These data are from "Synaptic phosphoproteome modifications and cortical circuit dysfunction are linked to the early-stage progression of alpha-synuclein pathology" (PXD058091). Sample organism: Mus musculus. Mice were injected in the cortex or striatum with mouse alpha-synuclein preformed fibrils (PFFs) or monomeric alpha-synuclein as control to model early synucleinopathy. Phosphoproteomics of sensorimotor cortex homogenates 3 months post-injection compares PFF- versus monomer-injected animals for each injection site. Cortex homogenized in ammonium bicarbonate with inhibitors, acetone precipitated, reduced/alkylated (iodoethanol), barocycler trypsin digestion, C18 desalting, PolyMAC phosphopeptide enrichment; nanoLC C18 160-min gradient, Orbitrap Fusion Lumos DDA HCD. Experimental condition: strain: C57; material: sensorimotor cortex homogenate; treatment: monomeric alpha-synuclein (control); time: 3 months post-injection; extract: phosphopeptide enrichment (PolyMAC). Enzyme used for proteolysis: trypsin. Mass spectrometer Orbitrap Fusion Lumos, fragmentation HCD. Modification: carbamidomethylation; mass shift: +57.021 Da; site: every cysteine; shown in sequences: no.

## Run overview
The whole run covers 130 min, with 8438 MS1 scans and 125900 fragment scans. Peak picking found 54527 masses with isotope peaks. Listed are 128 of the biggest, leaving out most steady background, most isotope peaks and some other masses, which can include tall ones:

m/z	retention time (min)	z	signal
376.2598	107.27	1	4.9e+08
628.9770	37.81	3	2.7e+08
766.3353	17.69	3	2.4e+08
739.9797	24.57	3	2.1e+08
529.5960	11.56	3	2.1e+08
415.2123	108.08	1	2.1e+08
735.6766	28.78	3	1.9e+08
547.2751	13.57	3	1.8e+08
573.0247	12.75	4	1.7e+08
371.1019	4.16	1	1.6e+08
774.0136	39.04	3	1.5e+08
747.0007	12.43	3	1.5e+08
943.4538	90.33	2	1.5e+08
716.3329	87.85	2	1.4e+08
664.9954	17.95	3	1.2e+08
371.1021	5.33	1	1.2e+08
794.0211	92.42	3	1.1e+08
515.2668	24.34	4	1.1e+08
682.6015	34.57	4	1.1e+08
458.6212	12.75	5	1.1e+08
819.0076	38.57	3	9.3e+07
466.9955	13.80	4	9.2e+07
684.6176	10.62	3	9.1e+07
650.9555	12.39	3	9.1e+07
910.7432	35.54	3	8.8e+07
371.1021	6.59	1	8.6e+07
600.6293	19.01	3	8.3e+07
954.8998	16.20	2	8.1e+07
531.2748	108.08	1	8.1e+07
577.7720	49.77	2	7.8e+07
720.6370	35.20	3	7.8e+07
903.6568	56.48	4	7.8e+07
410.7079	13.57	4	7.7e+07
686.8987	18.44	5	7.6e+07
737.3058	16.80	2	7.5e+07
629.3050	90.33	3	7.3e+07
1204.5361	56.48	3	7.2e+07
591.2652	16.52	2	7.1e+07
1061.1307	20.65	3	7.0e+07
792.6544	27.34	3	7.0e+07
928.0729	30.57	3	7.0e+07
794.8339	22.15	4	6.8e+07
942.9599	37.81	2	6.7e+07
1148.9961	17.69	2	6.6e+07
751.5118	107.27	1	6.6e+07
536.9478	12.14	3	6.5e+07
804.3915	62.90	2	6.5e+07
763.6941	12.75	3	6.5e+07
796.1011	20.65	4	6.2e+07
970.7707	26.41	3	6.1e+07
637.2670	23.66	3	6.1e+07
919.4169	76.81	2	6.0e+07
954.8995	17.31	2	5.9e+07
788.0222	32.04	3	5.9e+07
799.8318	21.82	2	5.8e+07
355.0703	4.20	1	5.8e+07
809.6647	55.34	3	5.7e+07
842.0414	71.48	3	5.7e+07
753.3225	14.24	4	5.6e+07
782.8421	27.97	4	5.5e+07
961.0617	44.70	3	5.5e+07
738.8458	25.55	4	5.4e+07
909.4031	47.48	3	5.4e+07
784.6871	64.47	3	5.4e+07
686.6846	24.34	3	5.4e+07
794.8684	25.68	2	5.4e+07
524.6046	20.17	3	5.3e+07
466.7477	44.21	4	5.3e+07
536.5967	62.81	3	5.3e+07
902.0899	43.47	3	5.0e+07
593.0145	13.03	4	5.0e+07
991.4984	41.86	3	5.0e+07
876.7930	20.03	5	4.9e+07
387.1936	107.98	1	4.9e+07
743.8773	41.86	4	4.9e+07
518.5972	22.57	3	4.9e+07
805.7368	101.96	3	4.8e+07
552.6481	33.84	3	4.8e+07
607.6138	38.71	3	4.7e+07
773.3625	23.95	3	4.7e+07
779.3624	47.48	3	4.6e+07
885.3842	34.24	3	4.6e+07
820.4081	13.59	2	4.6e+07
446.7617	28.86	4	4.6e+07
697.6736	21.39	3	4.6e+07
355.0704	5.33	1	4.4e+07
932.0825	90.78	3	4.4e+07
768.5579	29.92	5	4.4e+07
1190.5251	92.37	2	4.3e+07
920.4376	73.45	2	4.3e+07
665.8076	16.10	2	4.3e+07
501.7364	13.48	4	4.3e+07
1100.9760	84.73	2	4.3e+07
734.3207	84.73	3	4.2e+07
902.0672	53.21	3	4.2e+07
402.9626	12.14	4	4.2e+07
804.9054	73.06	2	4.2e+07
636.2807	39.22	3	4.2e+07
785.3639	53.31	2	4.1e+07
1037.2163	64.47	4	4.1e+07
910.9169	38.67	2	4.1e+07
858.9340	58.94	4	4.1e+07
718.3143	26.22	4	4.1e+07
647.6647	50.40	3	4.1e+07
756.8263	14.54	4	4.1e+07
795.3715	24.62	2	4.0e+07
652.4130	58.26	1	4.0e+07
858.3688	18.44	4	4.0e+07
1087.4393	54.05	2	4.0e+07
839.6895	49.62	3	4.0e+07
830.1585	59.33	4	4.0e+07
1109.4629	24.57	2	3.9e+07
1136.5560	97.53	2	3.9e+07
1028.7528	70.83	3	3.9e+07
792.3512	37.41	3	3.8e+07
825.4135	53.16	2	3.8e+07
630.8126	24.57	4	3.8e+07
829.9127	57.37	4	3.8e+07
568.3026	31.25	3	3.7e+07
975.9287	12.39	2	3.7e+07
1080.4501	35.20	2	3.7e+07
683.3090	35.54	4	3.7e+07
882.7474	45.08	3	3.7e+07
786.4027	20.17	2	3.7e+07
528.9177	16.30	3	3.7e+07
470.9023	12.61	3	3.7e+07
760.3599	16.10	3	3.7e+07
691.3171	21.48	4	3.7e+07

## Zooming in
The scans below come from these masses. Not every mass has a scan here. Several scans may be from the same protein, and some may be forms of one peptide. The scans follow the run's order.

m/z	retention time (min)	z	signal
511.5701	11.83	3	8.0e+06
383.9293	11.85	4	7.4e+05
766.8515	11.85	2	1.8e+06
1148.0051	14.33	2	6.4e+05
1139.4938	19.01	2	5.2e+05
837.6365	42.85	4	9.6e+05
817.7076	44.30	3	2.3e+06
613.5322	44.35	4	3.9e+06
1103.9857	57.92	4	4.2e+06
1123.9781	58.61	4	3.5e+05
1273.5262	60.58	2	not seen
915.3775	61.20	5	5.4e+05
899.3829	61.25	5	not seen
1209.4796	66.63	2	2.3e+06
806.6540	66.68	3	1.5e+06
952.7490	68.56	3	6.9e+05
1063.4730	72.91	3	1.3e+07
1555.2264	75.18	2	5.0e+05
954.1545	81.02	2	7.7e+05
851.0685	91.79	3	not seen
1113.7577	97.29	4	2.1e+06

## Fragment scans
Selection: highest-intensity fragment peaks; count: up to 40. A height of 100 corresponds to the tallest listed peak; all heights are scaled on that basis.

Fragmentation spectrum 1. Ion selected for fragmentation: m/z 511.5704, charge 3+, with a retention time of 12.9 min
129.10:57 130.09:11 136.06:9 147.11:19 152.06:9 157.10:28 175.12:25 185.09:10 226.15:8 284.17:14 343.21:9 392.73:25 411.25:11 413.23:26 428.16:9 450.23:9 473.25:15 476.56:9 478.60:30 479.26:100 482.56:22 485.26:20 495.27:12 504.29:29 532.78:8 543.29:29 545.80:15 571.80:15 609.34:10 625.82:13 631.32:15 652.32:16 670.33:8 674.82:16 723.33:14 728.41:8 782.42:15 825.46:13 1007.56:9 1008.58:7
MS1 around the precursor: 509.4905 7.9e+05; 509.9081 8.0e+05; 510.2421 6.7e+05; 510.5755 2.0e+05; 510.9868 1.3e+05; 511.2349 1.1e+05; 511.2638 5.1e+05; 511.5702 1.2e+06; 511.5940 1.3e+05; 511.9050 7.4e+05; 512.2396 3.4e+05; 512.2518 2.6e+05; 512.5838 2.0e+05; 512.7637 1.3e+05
Ion assignments:
147.11,y(1)
284.17,y(2)
782.42,y(6)
1007.56,y(8)
504.29,y(8)^2
674.82,y(10)^2
723.33,y(11)^2
482.56,y(11)^3
185.09,b(2)
129.10,y(1)-H2O
130.09,y(1)-NH3
495.27,y(8)-H2O^2
545.80,y(9)-H3PO4^2
625.82,y(10)-H3PO4^2
428.16,b(4)-H3PO4
157.10,a(2)
Interpretation: SPCT(ph)PKEQQLHK
Est. probability: 99%
Also possible: none
From: Microtubule-associated protein 1A (Map1a, Q9QYR6)

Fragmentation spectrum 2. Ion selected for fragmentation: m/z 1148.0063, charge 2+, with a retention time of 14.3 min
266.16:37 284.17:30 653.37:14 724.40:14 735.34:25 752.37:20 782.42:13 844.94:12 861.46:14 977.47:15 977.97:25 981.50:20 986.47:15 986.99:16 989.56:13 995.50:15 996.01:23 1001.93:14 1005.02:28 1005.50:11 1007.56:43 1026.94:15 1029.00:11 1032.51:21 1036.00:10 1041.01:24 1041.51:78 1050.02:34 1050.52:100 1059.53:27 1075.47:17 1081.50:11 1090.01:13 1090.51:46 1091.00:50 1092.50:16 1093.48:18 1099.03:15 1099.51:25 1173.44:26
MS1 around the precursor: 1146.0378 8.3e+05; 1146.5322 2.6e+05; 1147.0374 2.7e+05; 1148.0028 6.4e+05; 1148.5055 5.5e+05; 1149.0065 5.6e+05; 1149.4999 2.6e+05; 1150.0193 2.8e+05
Compared with scan 1, this peptide measures about 762.31 Da heavier. The peaks in common include scan 1's y(2), y(6) and y(8).
Ion assignments:
284.17,y(2)
653.37,y(5)
782.42,y(6)
1007.56,y(8)
266.16,y(2)-H2O
989.56,y(8)-H2O
1075.47,y(17)-NH3^2
752.37,b(7)-H3PO4
1099.03,precursor-H3PO4^2
Interpretation: QEATPRS(ph)PCT(ph)PKEQQLHK
Est. probability: 55%
Also possible: QEAT(ph)PRSPCT(ph)PKEQQLHK, probability 30%
The site of the modification is ambiguous.
From: Microtubule-associated protein 1A (Map1a, Q9QYR6)

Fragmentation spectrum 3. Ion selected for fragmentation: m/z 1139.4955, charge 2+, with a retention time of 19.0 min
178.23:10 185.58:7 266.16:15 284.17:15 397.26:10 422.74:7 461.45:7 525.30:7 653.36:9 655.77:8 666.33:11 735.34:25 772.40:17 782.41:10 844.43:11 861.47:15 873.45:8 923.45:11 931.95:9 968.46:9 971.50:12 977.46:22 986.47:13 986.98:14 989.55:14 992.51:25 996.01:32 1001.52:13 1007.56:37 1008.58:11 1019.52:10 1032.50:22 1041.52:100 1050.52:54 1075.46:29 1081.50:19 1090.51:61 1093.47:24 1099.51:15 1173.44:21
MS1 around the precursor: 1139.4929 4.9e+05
Relative to scan 1, the neutral mass is about 745.29 Da heavier. Recurring here: that scan's y(2), y(6) and y(8).
Ion assignments:
284.17,y(2)
397.26,y(3)
653.36,y(5)
782.41,y(6)
1007.56,y(8)
666.33,b(6)
266.16,y(2)-H2O
989.55,y(8)-H2O
1075.46,y(17)-NH3^2
735.34,b(7)-H3PO4
1173.44,b(10)-H3PO4
1090.51,precursor-H3PO4^2
Interpretation: (pyro)-QEATPRS(ph)PCT(ph)PKEQQLHK
Est. probability: 65%
Also possible: (pyro)-QEAT(ph)PRSPCT(ph)PKEQQLHK, probability 20%
The site of the modification is ambiguous.
From: Microtubule-associated protein 1A (Map1a, Q9QYR6)

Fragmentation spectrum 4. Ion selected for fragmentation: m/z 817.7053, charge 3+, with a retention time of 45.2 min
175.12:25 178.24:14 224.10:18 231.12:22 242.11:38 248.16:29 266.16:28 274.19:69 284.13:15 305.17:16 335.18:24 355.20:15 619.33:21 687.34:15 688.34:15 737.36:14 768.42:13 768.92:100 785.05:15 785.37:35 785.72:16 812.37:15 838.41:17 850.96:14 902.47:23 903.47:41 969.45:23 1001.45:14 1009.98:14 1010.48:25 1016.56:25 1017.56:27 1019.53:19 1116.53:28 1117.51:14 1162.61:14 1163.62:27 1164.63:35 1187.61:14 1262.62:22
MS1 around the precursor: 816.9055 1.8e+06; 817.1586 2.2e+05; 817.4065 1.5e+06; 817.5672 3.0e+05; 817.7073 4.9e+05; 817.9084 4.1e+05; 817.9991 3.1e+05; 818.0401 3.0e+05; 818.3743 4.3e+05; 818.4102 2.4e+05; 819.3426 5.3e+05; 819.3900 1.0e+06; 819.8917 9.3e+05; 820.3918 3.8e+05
Ion assignments:
248.16,y(2)
737.36,y(7)
838.41,y(8)
969.45,y(9)
1116.53,y(10)
1009.98,y(20)^2
266.16,b(2)
1001.45,y(20)-NH3^2
335.18,b(3)-H3PO4
785.05,precursor-H3PO4^3
284.13,int. PGE
1010.48,y(20)^2+i
Interpretation: KHS(ph)PGEITGPGGHFMTSDSSLTK
Est. probability: 90%
Also possible: none
From: Microtubule-associated protein 1A (Map1a, Q9QYR6)

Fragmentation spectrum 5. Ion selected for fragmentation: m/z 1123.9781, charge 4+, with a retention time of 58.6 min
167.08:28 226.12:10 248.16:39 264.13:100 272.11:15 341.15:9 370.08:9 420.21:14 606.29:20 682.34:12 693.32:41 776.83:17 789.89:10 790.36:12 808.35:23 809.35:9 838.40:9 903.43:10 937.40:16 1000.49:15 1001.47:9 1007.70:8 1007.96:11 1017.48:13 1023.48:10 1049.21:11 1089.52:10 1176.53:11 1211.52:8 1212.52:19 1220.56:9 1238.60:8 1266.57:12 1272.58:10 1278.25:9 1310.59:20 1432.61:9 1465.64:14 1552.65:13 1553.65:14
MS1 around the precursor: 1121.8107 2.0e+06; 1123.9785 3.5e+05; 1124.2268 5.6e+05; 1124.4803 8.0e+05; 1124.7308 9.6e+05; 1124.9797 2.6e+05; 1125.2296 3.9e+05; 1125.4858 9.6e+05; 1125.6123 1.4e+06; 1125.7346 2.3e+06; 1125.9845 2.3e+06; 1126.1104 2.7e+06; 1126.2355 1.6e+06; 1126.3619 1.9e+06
Ion assignments:
248.16,y(2)
420.21,y(4)
606.29,y(5)
693.32,y(6)
808.35,y(7)
937.40,y(8)
1212.52,y(10)
1552.65,y(13)
776.83,y(13)^2
1310.59,y(35)^3
370.08,b(3)
272.11,b(3)-H3PO4
341.15,int. PQD
1553.65,y(13)+i
Interpretation: MAS(ph)PPPSGPPSAAHTPFHQS(ph)PVEEKSEPQDFQEDSWGDTK
Est. probability: 40%
Also possible: MAS(ph)PPPSGPPSAAHT(ph)PFHQSPVEEKSEPQDFQEDSWGDTK, probability 20%; MAS(ph)PPPSGPPSAAHTPFHQSPVEEKS(ph)EPQDFQEDSWGDTK, probability 10%; MAS(ph)PPPSGPPS(ph)AAHTPFHQSPVEEKSEPQDFQEDSWGDTK, probability 5%
The site of the modification is ambiguous.
From: Microtubule-associated protein 1A (Map1a, Q9QYR6), if the peptide is right

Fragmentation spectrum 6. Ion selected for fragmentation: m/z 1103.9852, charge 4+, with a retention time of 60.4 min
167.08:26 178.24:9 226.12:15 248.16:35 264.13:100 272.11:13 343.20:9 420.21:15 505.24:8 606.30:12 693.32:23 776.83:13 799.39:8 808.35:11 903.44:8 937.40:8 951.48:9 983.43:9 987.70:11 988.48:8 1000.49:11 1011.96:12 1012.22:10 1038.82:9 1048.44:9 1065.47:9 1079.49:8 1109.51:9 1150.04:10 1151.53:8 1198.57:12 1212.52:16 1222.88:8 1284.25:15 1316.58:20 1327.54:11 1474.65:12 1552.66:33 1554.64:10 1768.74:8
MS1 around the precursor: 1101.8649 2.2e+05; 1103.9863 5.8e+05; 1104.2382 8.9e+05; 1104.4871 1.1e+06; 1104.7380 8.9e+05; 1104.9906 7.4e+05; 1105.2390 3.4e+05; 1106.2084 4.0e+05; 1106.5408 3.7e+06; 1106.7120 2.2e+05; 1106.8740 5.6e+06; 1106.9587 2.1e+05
Ion assignments:
248.16,y(2)
420.21,y(4)
606.30,y(5)
693.32,y(6)
808.35,y(7)
937.40,y(8)
1212.52,y(10)
1327.54,y(11)
1552.66,y(13)
776.83,y(13)^2
1768.74,y(15)
272.11,b(3)-H3PO4
1079.49,precursor-H3PO4^4
Interpretation: MAS(ph)PPPSGPPSAAHTPFHQSPVEEKSEPQDFQEDSWGDTK
Est. probability: 40%
Also possible: MASPPPSGPPSAAHTPFHQS(ph)PVEEKSEPQDFQEDSWGDTK, probability 25%; MASPPPSGPPSAAHT(ph)PFHQSPVEEKSEPQDFQEDSWGDTK, probability 10%; MASPPPSGPPS(ph)AAHTPFHQSPVEEKSEPQDFQEDSWGDTK, probability 5%
The site of the modification is ambiguous.
From: Microtubule-associated protein 1A (Map1a, Q9QYR6)

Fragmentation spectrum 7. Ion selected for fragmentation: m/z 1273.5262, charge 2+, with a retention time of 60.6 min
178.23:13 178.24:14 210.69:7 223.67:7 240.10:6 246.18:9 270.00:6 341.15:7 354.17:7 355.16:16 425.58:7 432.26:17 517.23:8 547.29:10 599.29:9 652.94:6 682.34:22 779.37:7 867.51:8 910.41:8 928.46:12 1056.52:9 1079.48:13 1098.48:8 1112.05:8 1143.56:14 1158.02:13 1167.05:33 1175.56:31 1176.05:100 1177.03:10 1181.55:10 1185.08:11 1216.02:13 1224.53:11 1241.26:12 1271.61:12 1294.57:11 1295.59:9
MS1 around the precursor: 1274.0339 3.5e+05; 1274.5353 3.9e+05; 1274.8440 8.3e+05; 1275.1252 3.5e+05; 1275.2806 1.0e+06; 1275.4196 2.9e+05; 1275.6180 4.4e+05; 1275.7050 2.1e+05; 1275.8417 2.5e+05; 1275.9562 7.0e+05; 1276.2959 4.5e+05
Ion assignments:
246.18,y(2)
432.26,y(3)
547.29,y(4)
928.46,b(8)
1056.52,b(9)
1143.56,b(10)
1271.61,b(11)
779.37,y(6)-H3PO4
1224.53,precursor-H3PO4^2
Interpretation: KVAELEEEQSQGS(ph)SSYS(ph)DWVK
Est. probability: 25%
Also possible: KVAELEEEQSQGSSS(ph)YS(ph)DWVK, probability 20%; KVAELEEEQSQGSS(ph)SYS(ph)DWVK, probability 15%; KVAELEEEQSQGS(ph)SS(ph)YSDWVK, probability 10%
The site of the modification is ambiguous.
From: Microtubule-associated protein 1A (Map1a, Q9QYR6), if the peptide is right

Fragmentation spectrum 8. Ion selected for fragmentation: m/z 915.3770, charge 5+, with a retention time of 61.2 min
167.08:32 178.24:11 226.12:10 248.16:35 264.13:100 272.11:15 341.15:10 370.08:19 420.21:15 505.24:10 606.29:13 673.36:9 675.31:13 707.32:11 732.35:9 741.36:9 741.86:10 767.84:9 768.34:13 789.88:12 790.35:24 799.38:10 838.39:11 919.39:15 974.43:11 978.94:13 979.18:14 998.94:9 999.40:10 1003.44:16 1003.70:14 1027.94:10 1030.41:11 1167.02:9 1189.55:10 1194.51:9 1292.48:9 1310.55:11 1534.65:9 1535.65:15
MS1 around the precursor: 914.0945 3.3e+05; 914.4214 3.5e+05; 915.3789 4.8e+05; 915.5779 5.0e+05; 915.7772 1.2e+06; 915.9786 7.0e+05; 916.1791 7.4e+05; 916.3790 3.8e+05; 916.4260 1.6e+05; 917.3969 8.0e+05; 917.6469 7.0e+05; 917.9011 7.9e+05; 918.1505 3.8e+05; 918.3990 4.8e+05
Ion assignments:
248.16,y(2)
420.21,y(4)
606.29,y(5)
1292.48,y(10)
370.08,b(3)
999.40,b(10)
675.31,y(6)-H3PO4
1194.51,y(10)-H3PO4
1534.65,y(13)-H3PO4
1167.02,y(20)-H3PO4^2
272.11,b(3)-H3PO4
707.32,b(8)-H3PO4
341.15,int. PQD
1535.65,y(13)-H3PO4+i
Interpretation: MAS(ph)PPPSGPPSAAHTPFHQS(ph)PVEEKSEPQDFQEDS(ph)WGDTK
Est. probability: 45%
Also possible: MAS(ph)PPPSGPPSAAHT(ph)PFHQSPVEEKSEPQDFQEDS(ph)WGDTK, probability 25%; MAS(ph)PPPSGPPS(ph)AAHTPFHQSPVEEKSEPQDFQEDS(ph)WGDTK, probability 10%
The site of the modification is ambiguous.
From: Microtubule-associated protein 1A (Map1a, Q9QYR6)

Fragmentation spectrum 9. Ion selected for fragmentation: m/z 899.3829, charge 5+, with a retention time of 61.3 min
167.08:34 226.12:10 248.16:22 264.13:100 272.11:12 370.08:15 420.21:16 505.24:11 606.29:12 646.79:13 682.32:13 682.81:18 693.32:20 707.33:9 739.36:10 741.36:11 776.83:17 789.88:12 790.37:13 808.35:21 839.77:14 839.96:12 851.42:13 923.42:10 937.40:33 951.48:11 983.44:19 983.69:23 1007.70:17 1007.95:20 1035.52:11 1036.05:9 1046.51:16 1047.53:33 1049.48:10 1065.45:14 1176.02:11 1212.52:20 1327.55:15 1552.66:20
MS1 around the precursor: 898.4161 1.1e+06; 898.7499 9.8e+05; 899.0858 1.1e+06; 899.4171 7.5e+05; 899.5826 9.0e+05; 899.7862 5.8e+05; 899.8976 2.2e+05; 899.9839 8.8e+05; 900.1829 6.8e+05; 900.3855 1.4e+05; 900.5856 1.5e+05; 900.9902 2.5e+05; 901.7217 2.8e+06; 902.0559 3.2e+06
Ion assignments:
248.16,y(2)
420.21,y(4)
606.29,y(5)
693.32,y(6)
808.35,y(7)
937.40,y(8)
1065.45,y(9)
1212.52,y(10)
1327.55,y(11)
1552.66,y(13)
776.83,y(13)^2
1176.02,y(20)^2
370.08,b(3)
272.11,b(3)-H3PO4
707.33,b(8)-H3PO4
Interpretation: MAS(ph)PPPSGPPSAAHTPFHQS(ph)PVEEKSEPQDFQEDSWGDTK
Est. probability: 45%
Also possible: MAS(ph)PPPSGPPSAAHT(ph)PFHQSPVEEKSEPQDFQEDSWGDTK, probability 25%; MAS(ph)PPPSGPPS(ph)AAHTPFHQSPVEEKSEPQDFQEDSWGDTK, probability 10%
The site of the modification is ambiguous.
From: Microtubule-associated protein 1A (Map1a, Q9QYR6), if the peptide is right

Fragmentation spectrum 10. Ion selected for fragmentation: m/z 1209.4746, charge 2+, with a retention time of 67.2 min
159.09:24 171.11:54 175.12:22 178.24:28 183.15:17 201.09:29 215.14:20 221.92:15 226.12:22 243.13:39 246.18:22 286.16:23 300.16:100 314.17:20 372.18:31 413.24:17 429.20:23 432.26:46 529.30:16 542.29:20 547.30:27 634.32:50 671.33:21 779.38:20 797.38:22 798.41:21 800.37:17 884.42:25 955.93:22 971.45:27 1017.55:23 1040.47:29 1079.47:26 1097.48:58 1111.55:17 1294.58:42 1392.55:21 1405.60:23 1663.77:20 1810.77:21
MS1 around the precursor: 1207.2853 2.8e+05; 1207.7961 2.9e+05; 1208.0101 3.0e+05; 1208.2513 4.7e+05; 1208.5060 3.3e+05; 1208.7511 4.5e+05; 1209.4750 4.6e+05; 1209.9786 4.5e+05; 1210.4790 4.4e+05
Ion assignments:
246.18,y(2)
432.26,y(3)
547.30,y(4)
634.32,y(5)
797.38,y(6)
884.42,y(7)
971.45,y(8)
171.11,b(2)
300.16,b(3)
413.24,b(4)
542.29,b(5)
671.33,b(6)
800.37,b(7)
779.38,y(6)-H2O
1040.47,y(9)-H3PO4
1097.48,y(10)-H3PO4
1392.55,y(12)-H3PO4
201.09,int. AE
215.14,int. EL-CO
243.13,int. EL
286.16,int. WV
314.17,int. AEL
372.18,int. ELE
159.09,immonium W
Interpretation: VAELEEEQS(ph)QGS(ph)SSYSDWVK
Est. probability: 95%
Also possible: none
From: Microtubule-associated protein 1A (Map1a, Q9QYR6)

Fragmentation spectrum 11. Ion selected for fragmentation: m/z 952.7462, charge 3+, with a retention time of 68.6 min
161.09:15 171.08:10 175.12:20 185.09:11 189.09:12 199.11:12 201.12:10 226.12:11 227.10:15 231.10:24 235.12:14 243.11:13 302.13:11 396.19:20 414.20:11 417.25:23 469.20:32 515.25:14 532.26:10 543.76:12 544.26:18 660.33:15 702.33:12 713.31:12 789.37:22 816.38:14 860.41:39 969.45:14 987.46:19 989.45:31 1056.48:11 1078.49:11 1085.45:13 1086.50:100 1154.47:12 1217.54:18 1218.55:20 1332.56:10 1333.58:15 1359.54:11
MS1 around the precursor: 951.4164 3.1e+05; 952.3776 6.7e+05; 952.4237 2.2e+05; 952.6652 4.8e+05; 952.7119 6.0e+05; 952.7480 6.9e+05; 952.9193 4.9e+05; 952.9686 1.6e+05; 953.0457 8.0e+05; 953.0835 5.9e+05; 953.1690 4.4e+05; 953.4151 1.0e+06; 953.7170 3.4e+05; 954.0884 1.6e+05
Ion assignments:
1085.45,y(9)
231.10,b(2)
302.13,b(3)
816.38,b(8)
1078.49,b(10)
702.33,y(6)-H3PO4
789.37,y(7)-H3PO4
987.46,y(9)-H3PO4
1154.47,y(10)-H3PO4
713.31,y(13)-H3PO4^2
414.20,int. QGLD
Interpretation: TEATQGLDYVPSAGTIS(ph)PTSS(ph)LEEDK
Est. probability: 75%
Also possible: TEATQGLDYVPSAGT(ph)ISPTSS(ph)LEEDK, probability 5%; TEATQGLDYVPSAGTIS(ph)PTS(ph)SLEEDK, probability 5%
The site of the modification is ambiguous.
From: Microtubule-associated protein 1A (Map1a, Q9QYR6)

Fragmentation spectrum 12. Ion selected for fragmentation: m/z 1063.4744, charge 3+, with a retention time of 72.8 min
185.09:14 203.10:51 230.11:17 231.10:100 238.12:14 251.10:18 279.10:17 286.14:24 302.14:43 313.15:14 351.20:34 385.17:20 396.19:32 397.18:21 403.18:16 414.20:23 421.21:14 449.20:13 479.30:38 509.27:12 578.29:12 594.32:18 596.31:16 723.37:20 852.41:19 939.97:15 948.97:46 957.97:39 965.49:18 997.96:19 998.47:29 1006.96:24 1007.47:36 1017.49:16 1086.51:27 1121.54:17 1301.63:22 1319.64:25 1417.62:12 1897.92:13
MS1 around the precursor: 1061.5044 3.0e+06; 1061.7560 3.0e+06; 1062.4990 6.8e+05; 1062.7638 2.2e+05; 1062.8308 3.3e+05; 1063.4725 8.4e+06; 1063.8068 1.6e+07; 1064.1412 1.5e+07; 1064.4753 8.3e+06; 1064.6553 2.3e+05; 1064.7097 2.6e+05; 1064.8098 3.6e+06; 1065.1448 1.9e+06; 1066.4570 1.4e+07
Ion assignments:
351.20,y(3)
479.30,y(4)
594.32,y(5)
723.37,y(6)
852.41,y(7)
965.49,y(8)
1417.62,y(12)
231.10,b(2)
302.14,b(3)
403.18,b(4)
1121.54,y(10)-H3PO4
1319.64,y(12)-H3PO4
1006.96,y(19)-H3PO4^2
385.17,b(4)-H2O
203.10,a(2)
185.09,int. PS
230.11,int. TQ
251.10,int. DY-CO
279.10,int. DY
286.14,int. GLD
313.15,int. PSAG
414.20,int. QGLD
449.20,int. GLDY
1007.47,y(19)-H3PO4^2+i
Interpretation: TEATQGLDYVPSAGTIS(ph)PTSS(ph)LEEDKGFK
Est. probability: 35%
Also possible: TEATQGLDYVPSAGTIS(ph)PTS(ph)SLEEDKGFK, probability 25%; TEATQGLDYVPS(ph)AGTISPTSS(ph)LEEDKGFK, probability 5%
The site of the modification is ambiguous.
From: Microtubule-associated protein 1A (Map1a, Q9QYR6), if the peptide is right

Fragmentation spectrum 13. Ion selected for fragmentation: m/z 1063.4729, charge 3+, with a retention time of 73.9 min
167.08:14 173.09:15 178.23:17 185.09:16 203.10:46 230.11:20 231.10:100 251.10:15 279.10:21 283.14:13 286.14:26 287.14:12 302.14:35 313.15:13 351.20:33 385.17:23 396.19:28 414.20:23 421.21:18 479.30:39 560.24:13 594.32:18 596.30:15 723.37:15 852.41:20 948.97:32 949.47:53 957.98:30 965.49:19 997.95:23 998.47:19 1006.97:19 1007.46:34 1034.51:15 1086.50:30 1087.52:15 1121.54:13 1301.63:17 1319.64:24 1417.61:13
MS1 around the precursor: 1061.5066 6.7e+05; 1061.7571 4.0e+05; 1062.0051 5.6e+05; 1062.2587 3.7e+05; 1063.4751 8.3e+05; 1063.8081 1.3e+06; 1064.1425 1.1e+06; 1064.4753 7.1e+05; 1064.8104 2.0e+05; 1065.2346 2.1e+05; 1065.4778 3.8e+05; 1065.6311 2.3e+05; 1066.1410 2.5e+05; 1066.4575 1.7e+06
Ion assignments:
351.20,y(3)
479.30,y(4)
594.32,y(5)
723.37,y(6)
852.41,y(7)
965.49,y(8)
1417.61,y(12)
231.10,b(2)
302.14,b(3)
1034.51,y(9)-H3PO4
1121.54,y(10)-H3PO4
1319.64,y(12)-H3PO4
1006.97,y(19)-H3PO4^2
385.17,b(4)-H2O
203.10,a(2)
167.08,int. PS-H2O
173.09,int. AT
185.09,int. PS
230.11,int. TQ
251.10,int. DY-CO
279.10,int. DY
286.14,int. GLD
287.14,int. TQG
313.15,int. PSAG
414.20,int. QGLD
1007.46,y(19)-H3PO4^2+i
Interpretation: TEATQGLDYVPSAGTIS(ph)PTSS(ph)LEEDKGFK
Est. probability: 55%
Also possible: TEATQGLDYVPS(ph)AGTISPTSS(ph)LEEDKGFK, probability 10%; TEATQGLDYVPSAGTIS(ph)PTS(ph)SLEEDKGFK, probability 10%; TEATQGLDYVPSAGT(ph)ISPTSS(ph)LEEDKGFK, probability 5%
The site of the modification is ambiguous.
From: Microtubule-associated protein 1A (Map1a, Q9QYR6)

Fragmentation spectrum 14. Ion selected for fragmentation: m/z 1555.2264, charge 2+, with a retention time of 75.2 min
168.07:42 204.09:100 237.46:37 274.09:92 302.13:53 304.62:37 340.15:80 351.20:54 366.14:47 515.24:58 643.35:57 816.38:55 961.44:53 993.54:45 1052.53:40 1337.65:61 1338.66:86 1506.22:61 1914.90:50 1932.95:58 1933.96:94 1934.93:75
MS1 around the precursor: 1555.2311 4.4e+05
Ion assignments:
351.20,y(3)
1052.53,y(9)
1337.65,y(12)
302.13,b(3)
816.38,b(8)
1932.95,y(19)-H3PO4
961.44,b(9)-H2O
1338.66,y(12)+i
1933.96,y(19)-H3PO4+i
Interpretation: TEATQGLDYVPSAGTIS(ph)PTSSLEEDKGFK with an M+1 precursor
Est. probability: 50%
Also possible: TEATQGLDYVPSAGT(ph)ISPTSSLEEDKGFK with an M+1 precursor, probability 5%
The site of the modification is ambiguous.
From: Microtubule-associated protein 1A (Map1a, Q9QYR6), if the peptide is right

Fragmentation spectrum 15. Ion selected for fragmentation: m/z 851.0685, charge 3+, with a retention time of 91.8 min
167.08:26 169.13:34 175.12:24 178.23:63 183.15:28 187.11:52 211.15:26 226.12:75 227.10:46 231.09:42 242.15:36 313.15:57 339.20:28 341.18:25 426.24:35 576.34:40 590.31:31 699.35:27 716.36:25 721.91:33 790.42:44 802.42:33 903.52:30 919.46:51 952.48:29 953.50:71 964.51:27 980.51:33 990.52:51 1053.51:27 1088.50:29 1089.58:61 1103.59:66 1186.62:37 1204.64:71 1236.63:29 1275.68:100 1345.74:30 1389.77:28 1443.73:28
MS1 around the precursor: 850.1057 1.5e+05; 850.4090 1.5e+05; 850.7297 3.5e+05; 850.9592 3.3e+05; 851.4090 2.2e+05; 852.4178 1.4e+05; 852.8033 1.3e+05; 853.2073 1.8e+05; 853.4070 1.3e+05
Ion assignments:
590.31,y(5)
790.42,y(7)
903.52,y(8)
1089.58,y(10)
1236.63,y(11)
242.15,b(2)
1088.50,b(10)-H3PO4
Interpretation: QLS(ph)PES(ph)LGTLQFGELSLGKEEK with an M+1 precursor
Est. probability: 60%
Also possible: QLS(ph)PESLGT(ph)LQFGELSLGKEEK with an M+1 precursor, probability 15%; QLSPES(ph)LGT(ph)LQFGELSLGKEEK with an M+1 precursor, probability 10%
The site of the modification is ambiguous.
From: Microtubule-associated protein 1A (Map1a, Q9QYR6)

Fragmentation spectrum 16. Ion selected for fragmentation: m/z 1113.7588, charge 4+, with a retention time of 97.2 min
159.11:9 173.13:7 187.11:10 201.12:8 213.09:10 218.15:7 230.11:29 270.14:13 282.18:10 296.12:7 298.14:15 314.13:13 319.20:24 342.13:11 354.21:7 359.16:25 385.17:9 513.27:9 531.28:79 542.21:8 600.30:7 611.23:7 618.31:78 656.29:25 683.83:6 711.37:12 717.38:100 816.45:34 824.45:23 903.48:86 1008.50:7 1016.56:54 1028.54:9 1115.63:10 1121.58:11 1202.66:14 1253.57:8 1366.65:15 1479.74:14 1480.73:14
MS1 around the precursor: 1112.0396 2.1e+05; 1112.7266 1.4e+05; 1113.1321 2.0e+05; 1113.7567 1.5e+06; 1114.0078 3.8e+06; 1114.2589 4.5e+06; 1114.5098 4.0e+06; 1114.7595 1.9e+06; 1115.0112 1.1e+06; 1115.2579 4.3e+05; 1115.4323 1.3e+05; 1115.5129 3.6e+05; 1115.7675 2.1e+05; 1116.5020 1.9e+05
Ion assignments:
218.15,y(2)
319.20,y(3)
531.28,y(5)
618.31,y(6)
717.38,y(7)
816.45,y(8)
903.48,y(9)
1016.56,y(10)
1115.63,y(11)
1202.66,y(12)
230.11,b(2)
359.16,b(3)
656.29,b(6)
1253.57,b(11)
1366.65,b(12)
683.83,b(12)^2
1479.74,b(13)
201.12,y(2)-NH3
513.27,y(5)-H2O
600.30,y(6)-H2O
213.09,b(2)-NH3
342.13,b(3)-NH3
159.11,int. SV-CO
187.11,int. SV
296.12,int. PDT-H2O
298.14,int. EPA
314.13,int. PDT
354.21,int. PQK
385.17,int. PDTA
542.21,int. PEDAE
711.37,int. PQKDEL
1480.73,b(13)+i
Interpretation: TQEPAEPQKDELLGFTDQS(ph)FS(ph)PEDAESLSVLSVVSPDTAK
Est. probability: 30%
Also possible: TQEPAEPQKDELLGFTDQSFS(ph)PEDAES(ph)LSVLSVVSPDTAK, probability 25%; TQEPAEPQKDELLGFT(ph)DQSFS(ph)PEDAESLSVLSVVSPDTAK, probability 15%; TQEPAEPQKDELLGFTDQS(ph)FSPEDAES(ph)LSVLSVVSPDTAK, probability 5%
The site of the modification is ambiguous.
From: Microtubule-associated protein 1A (Map1a, Q9QYR6), if the peptide is right

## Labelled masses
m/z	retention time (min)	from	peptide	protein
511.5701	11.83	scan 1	SPCT(ph)PKEQQLHK	Map1a
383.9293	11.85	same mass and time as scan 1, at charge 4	SPCT(ph)PKEQQLHK	Map1a
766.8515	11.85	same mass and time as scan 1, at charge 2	SPCT(ph)PKEQQLHK	Map1a
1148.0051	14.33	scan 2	QEATPRS(ph)PCT(ph)PKEQQLHK (site uncertain)	Map1a
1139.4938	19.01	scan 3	(pyro)-QEATPRS(ph)PCT(ph)PKEQQLHK (site uncertain)	Map1a
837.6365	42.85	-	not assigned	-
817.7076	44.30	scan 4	KHS(ph)PGEITGPGGHFMTSDSSLTK	Map1a
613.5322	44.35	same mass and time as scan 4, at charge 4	KHS(ph)PGEITGPGGHFMTSDSSLTK	Map1a
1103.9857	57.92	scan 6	MAS(ph)PPPSGPPSAAHTPFHQSPVEEKSEPQDFQEDSWGDTK (site uncertain)	Map1a
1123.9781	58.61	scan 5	MAS(ph)PPPSGPPSAAHTPFHQS(ph)PVEEKSEPQDFQEDSWGDTK (only a guess)	Map1a, if the peptide is right
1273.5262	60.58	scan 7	KVAELEEEQSQGS(ph)SSYS(ph)DWVK (only a guess)	Map1a, if the peptide is right
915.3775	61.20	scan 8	MAS(ph)PPPSGPPSAAHTPFHQS(ph)PVEEKSEPQDFQEDS(ph)WGDTK (site uncertain)	Map1a
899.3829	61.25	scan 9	MAS(ph)PPPSGPPSAAHTPFHQS(ph)PVEEKSEPQDFQEDSWGDTK (only a guess)	Map1a, if the peptide is right
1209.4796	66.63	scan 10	VAELEEEQS(ph)QGS(ph)SSYSDWVK	Map1a
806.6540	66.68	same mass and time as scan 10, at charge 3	VAELEEEQS(ph)QGS(ph)SSYSDWVK	Map1a
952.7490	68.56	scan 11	TEATQGLDYVPSAGTIS(ph)PTSS(ph)LEEDK (site uncertain)	Map1a
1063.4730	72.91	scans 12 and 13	TEATQGLDYVPSAGTIS(ph)PTSS(ph)LEEDKGFK (site uncertain)	Map1a
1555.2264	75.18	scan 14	TEATQGLDYVPSAGTIS(ph)PTSSLEEDKGFK with an M+1 precursor (only a guess)	Map1a, if the peptide is right
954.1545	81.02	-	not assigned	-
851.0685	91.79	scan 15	QLS(ph)PES(ph)LGTLQFGELSLGKEEK with an M+1 precursor (site uncertain)	Map1a
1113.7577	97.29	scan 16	TQEPAEPQKDELLGFTDQS(ph)FS(ph)PEDAESLSVLSVVSPDTAK (only a guess)	Map1a, if the peptide is right

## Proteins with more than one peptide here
- Scans 1, 2, 3, 4, 6, 8, 10, 11, 13 and 15: 8 peptides of Microtubule-associated protein 1A (Map1a, Q9QYR6). These scans cover residues 106-125, 879-907, 989-1028, 1153-1170, 1203-1224 and 1287-1309 of its 2776 residues. Scans 5, 7, 9, 12, 14 and 16 may belong here too.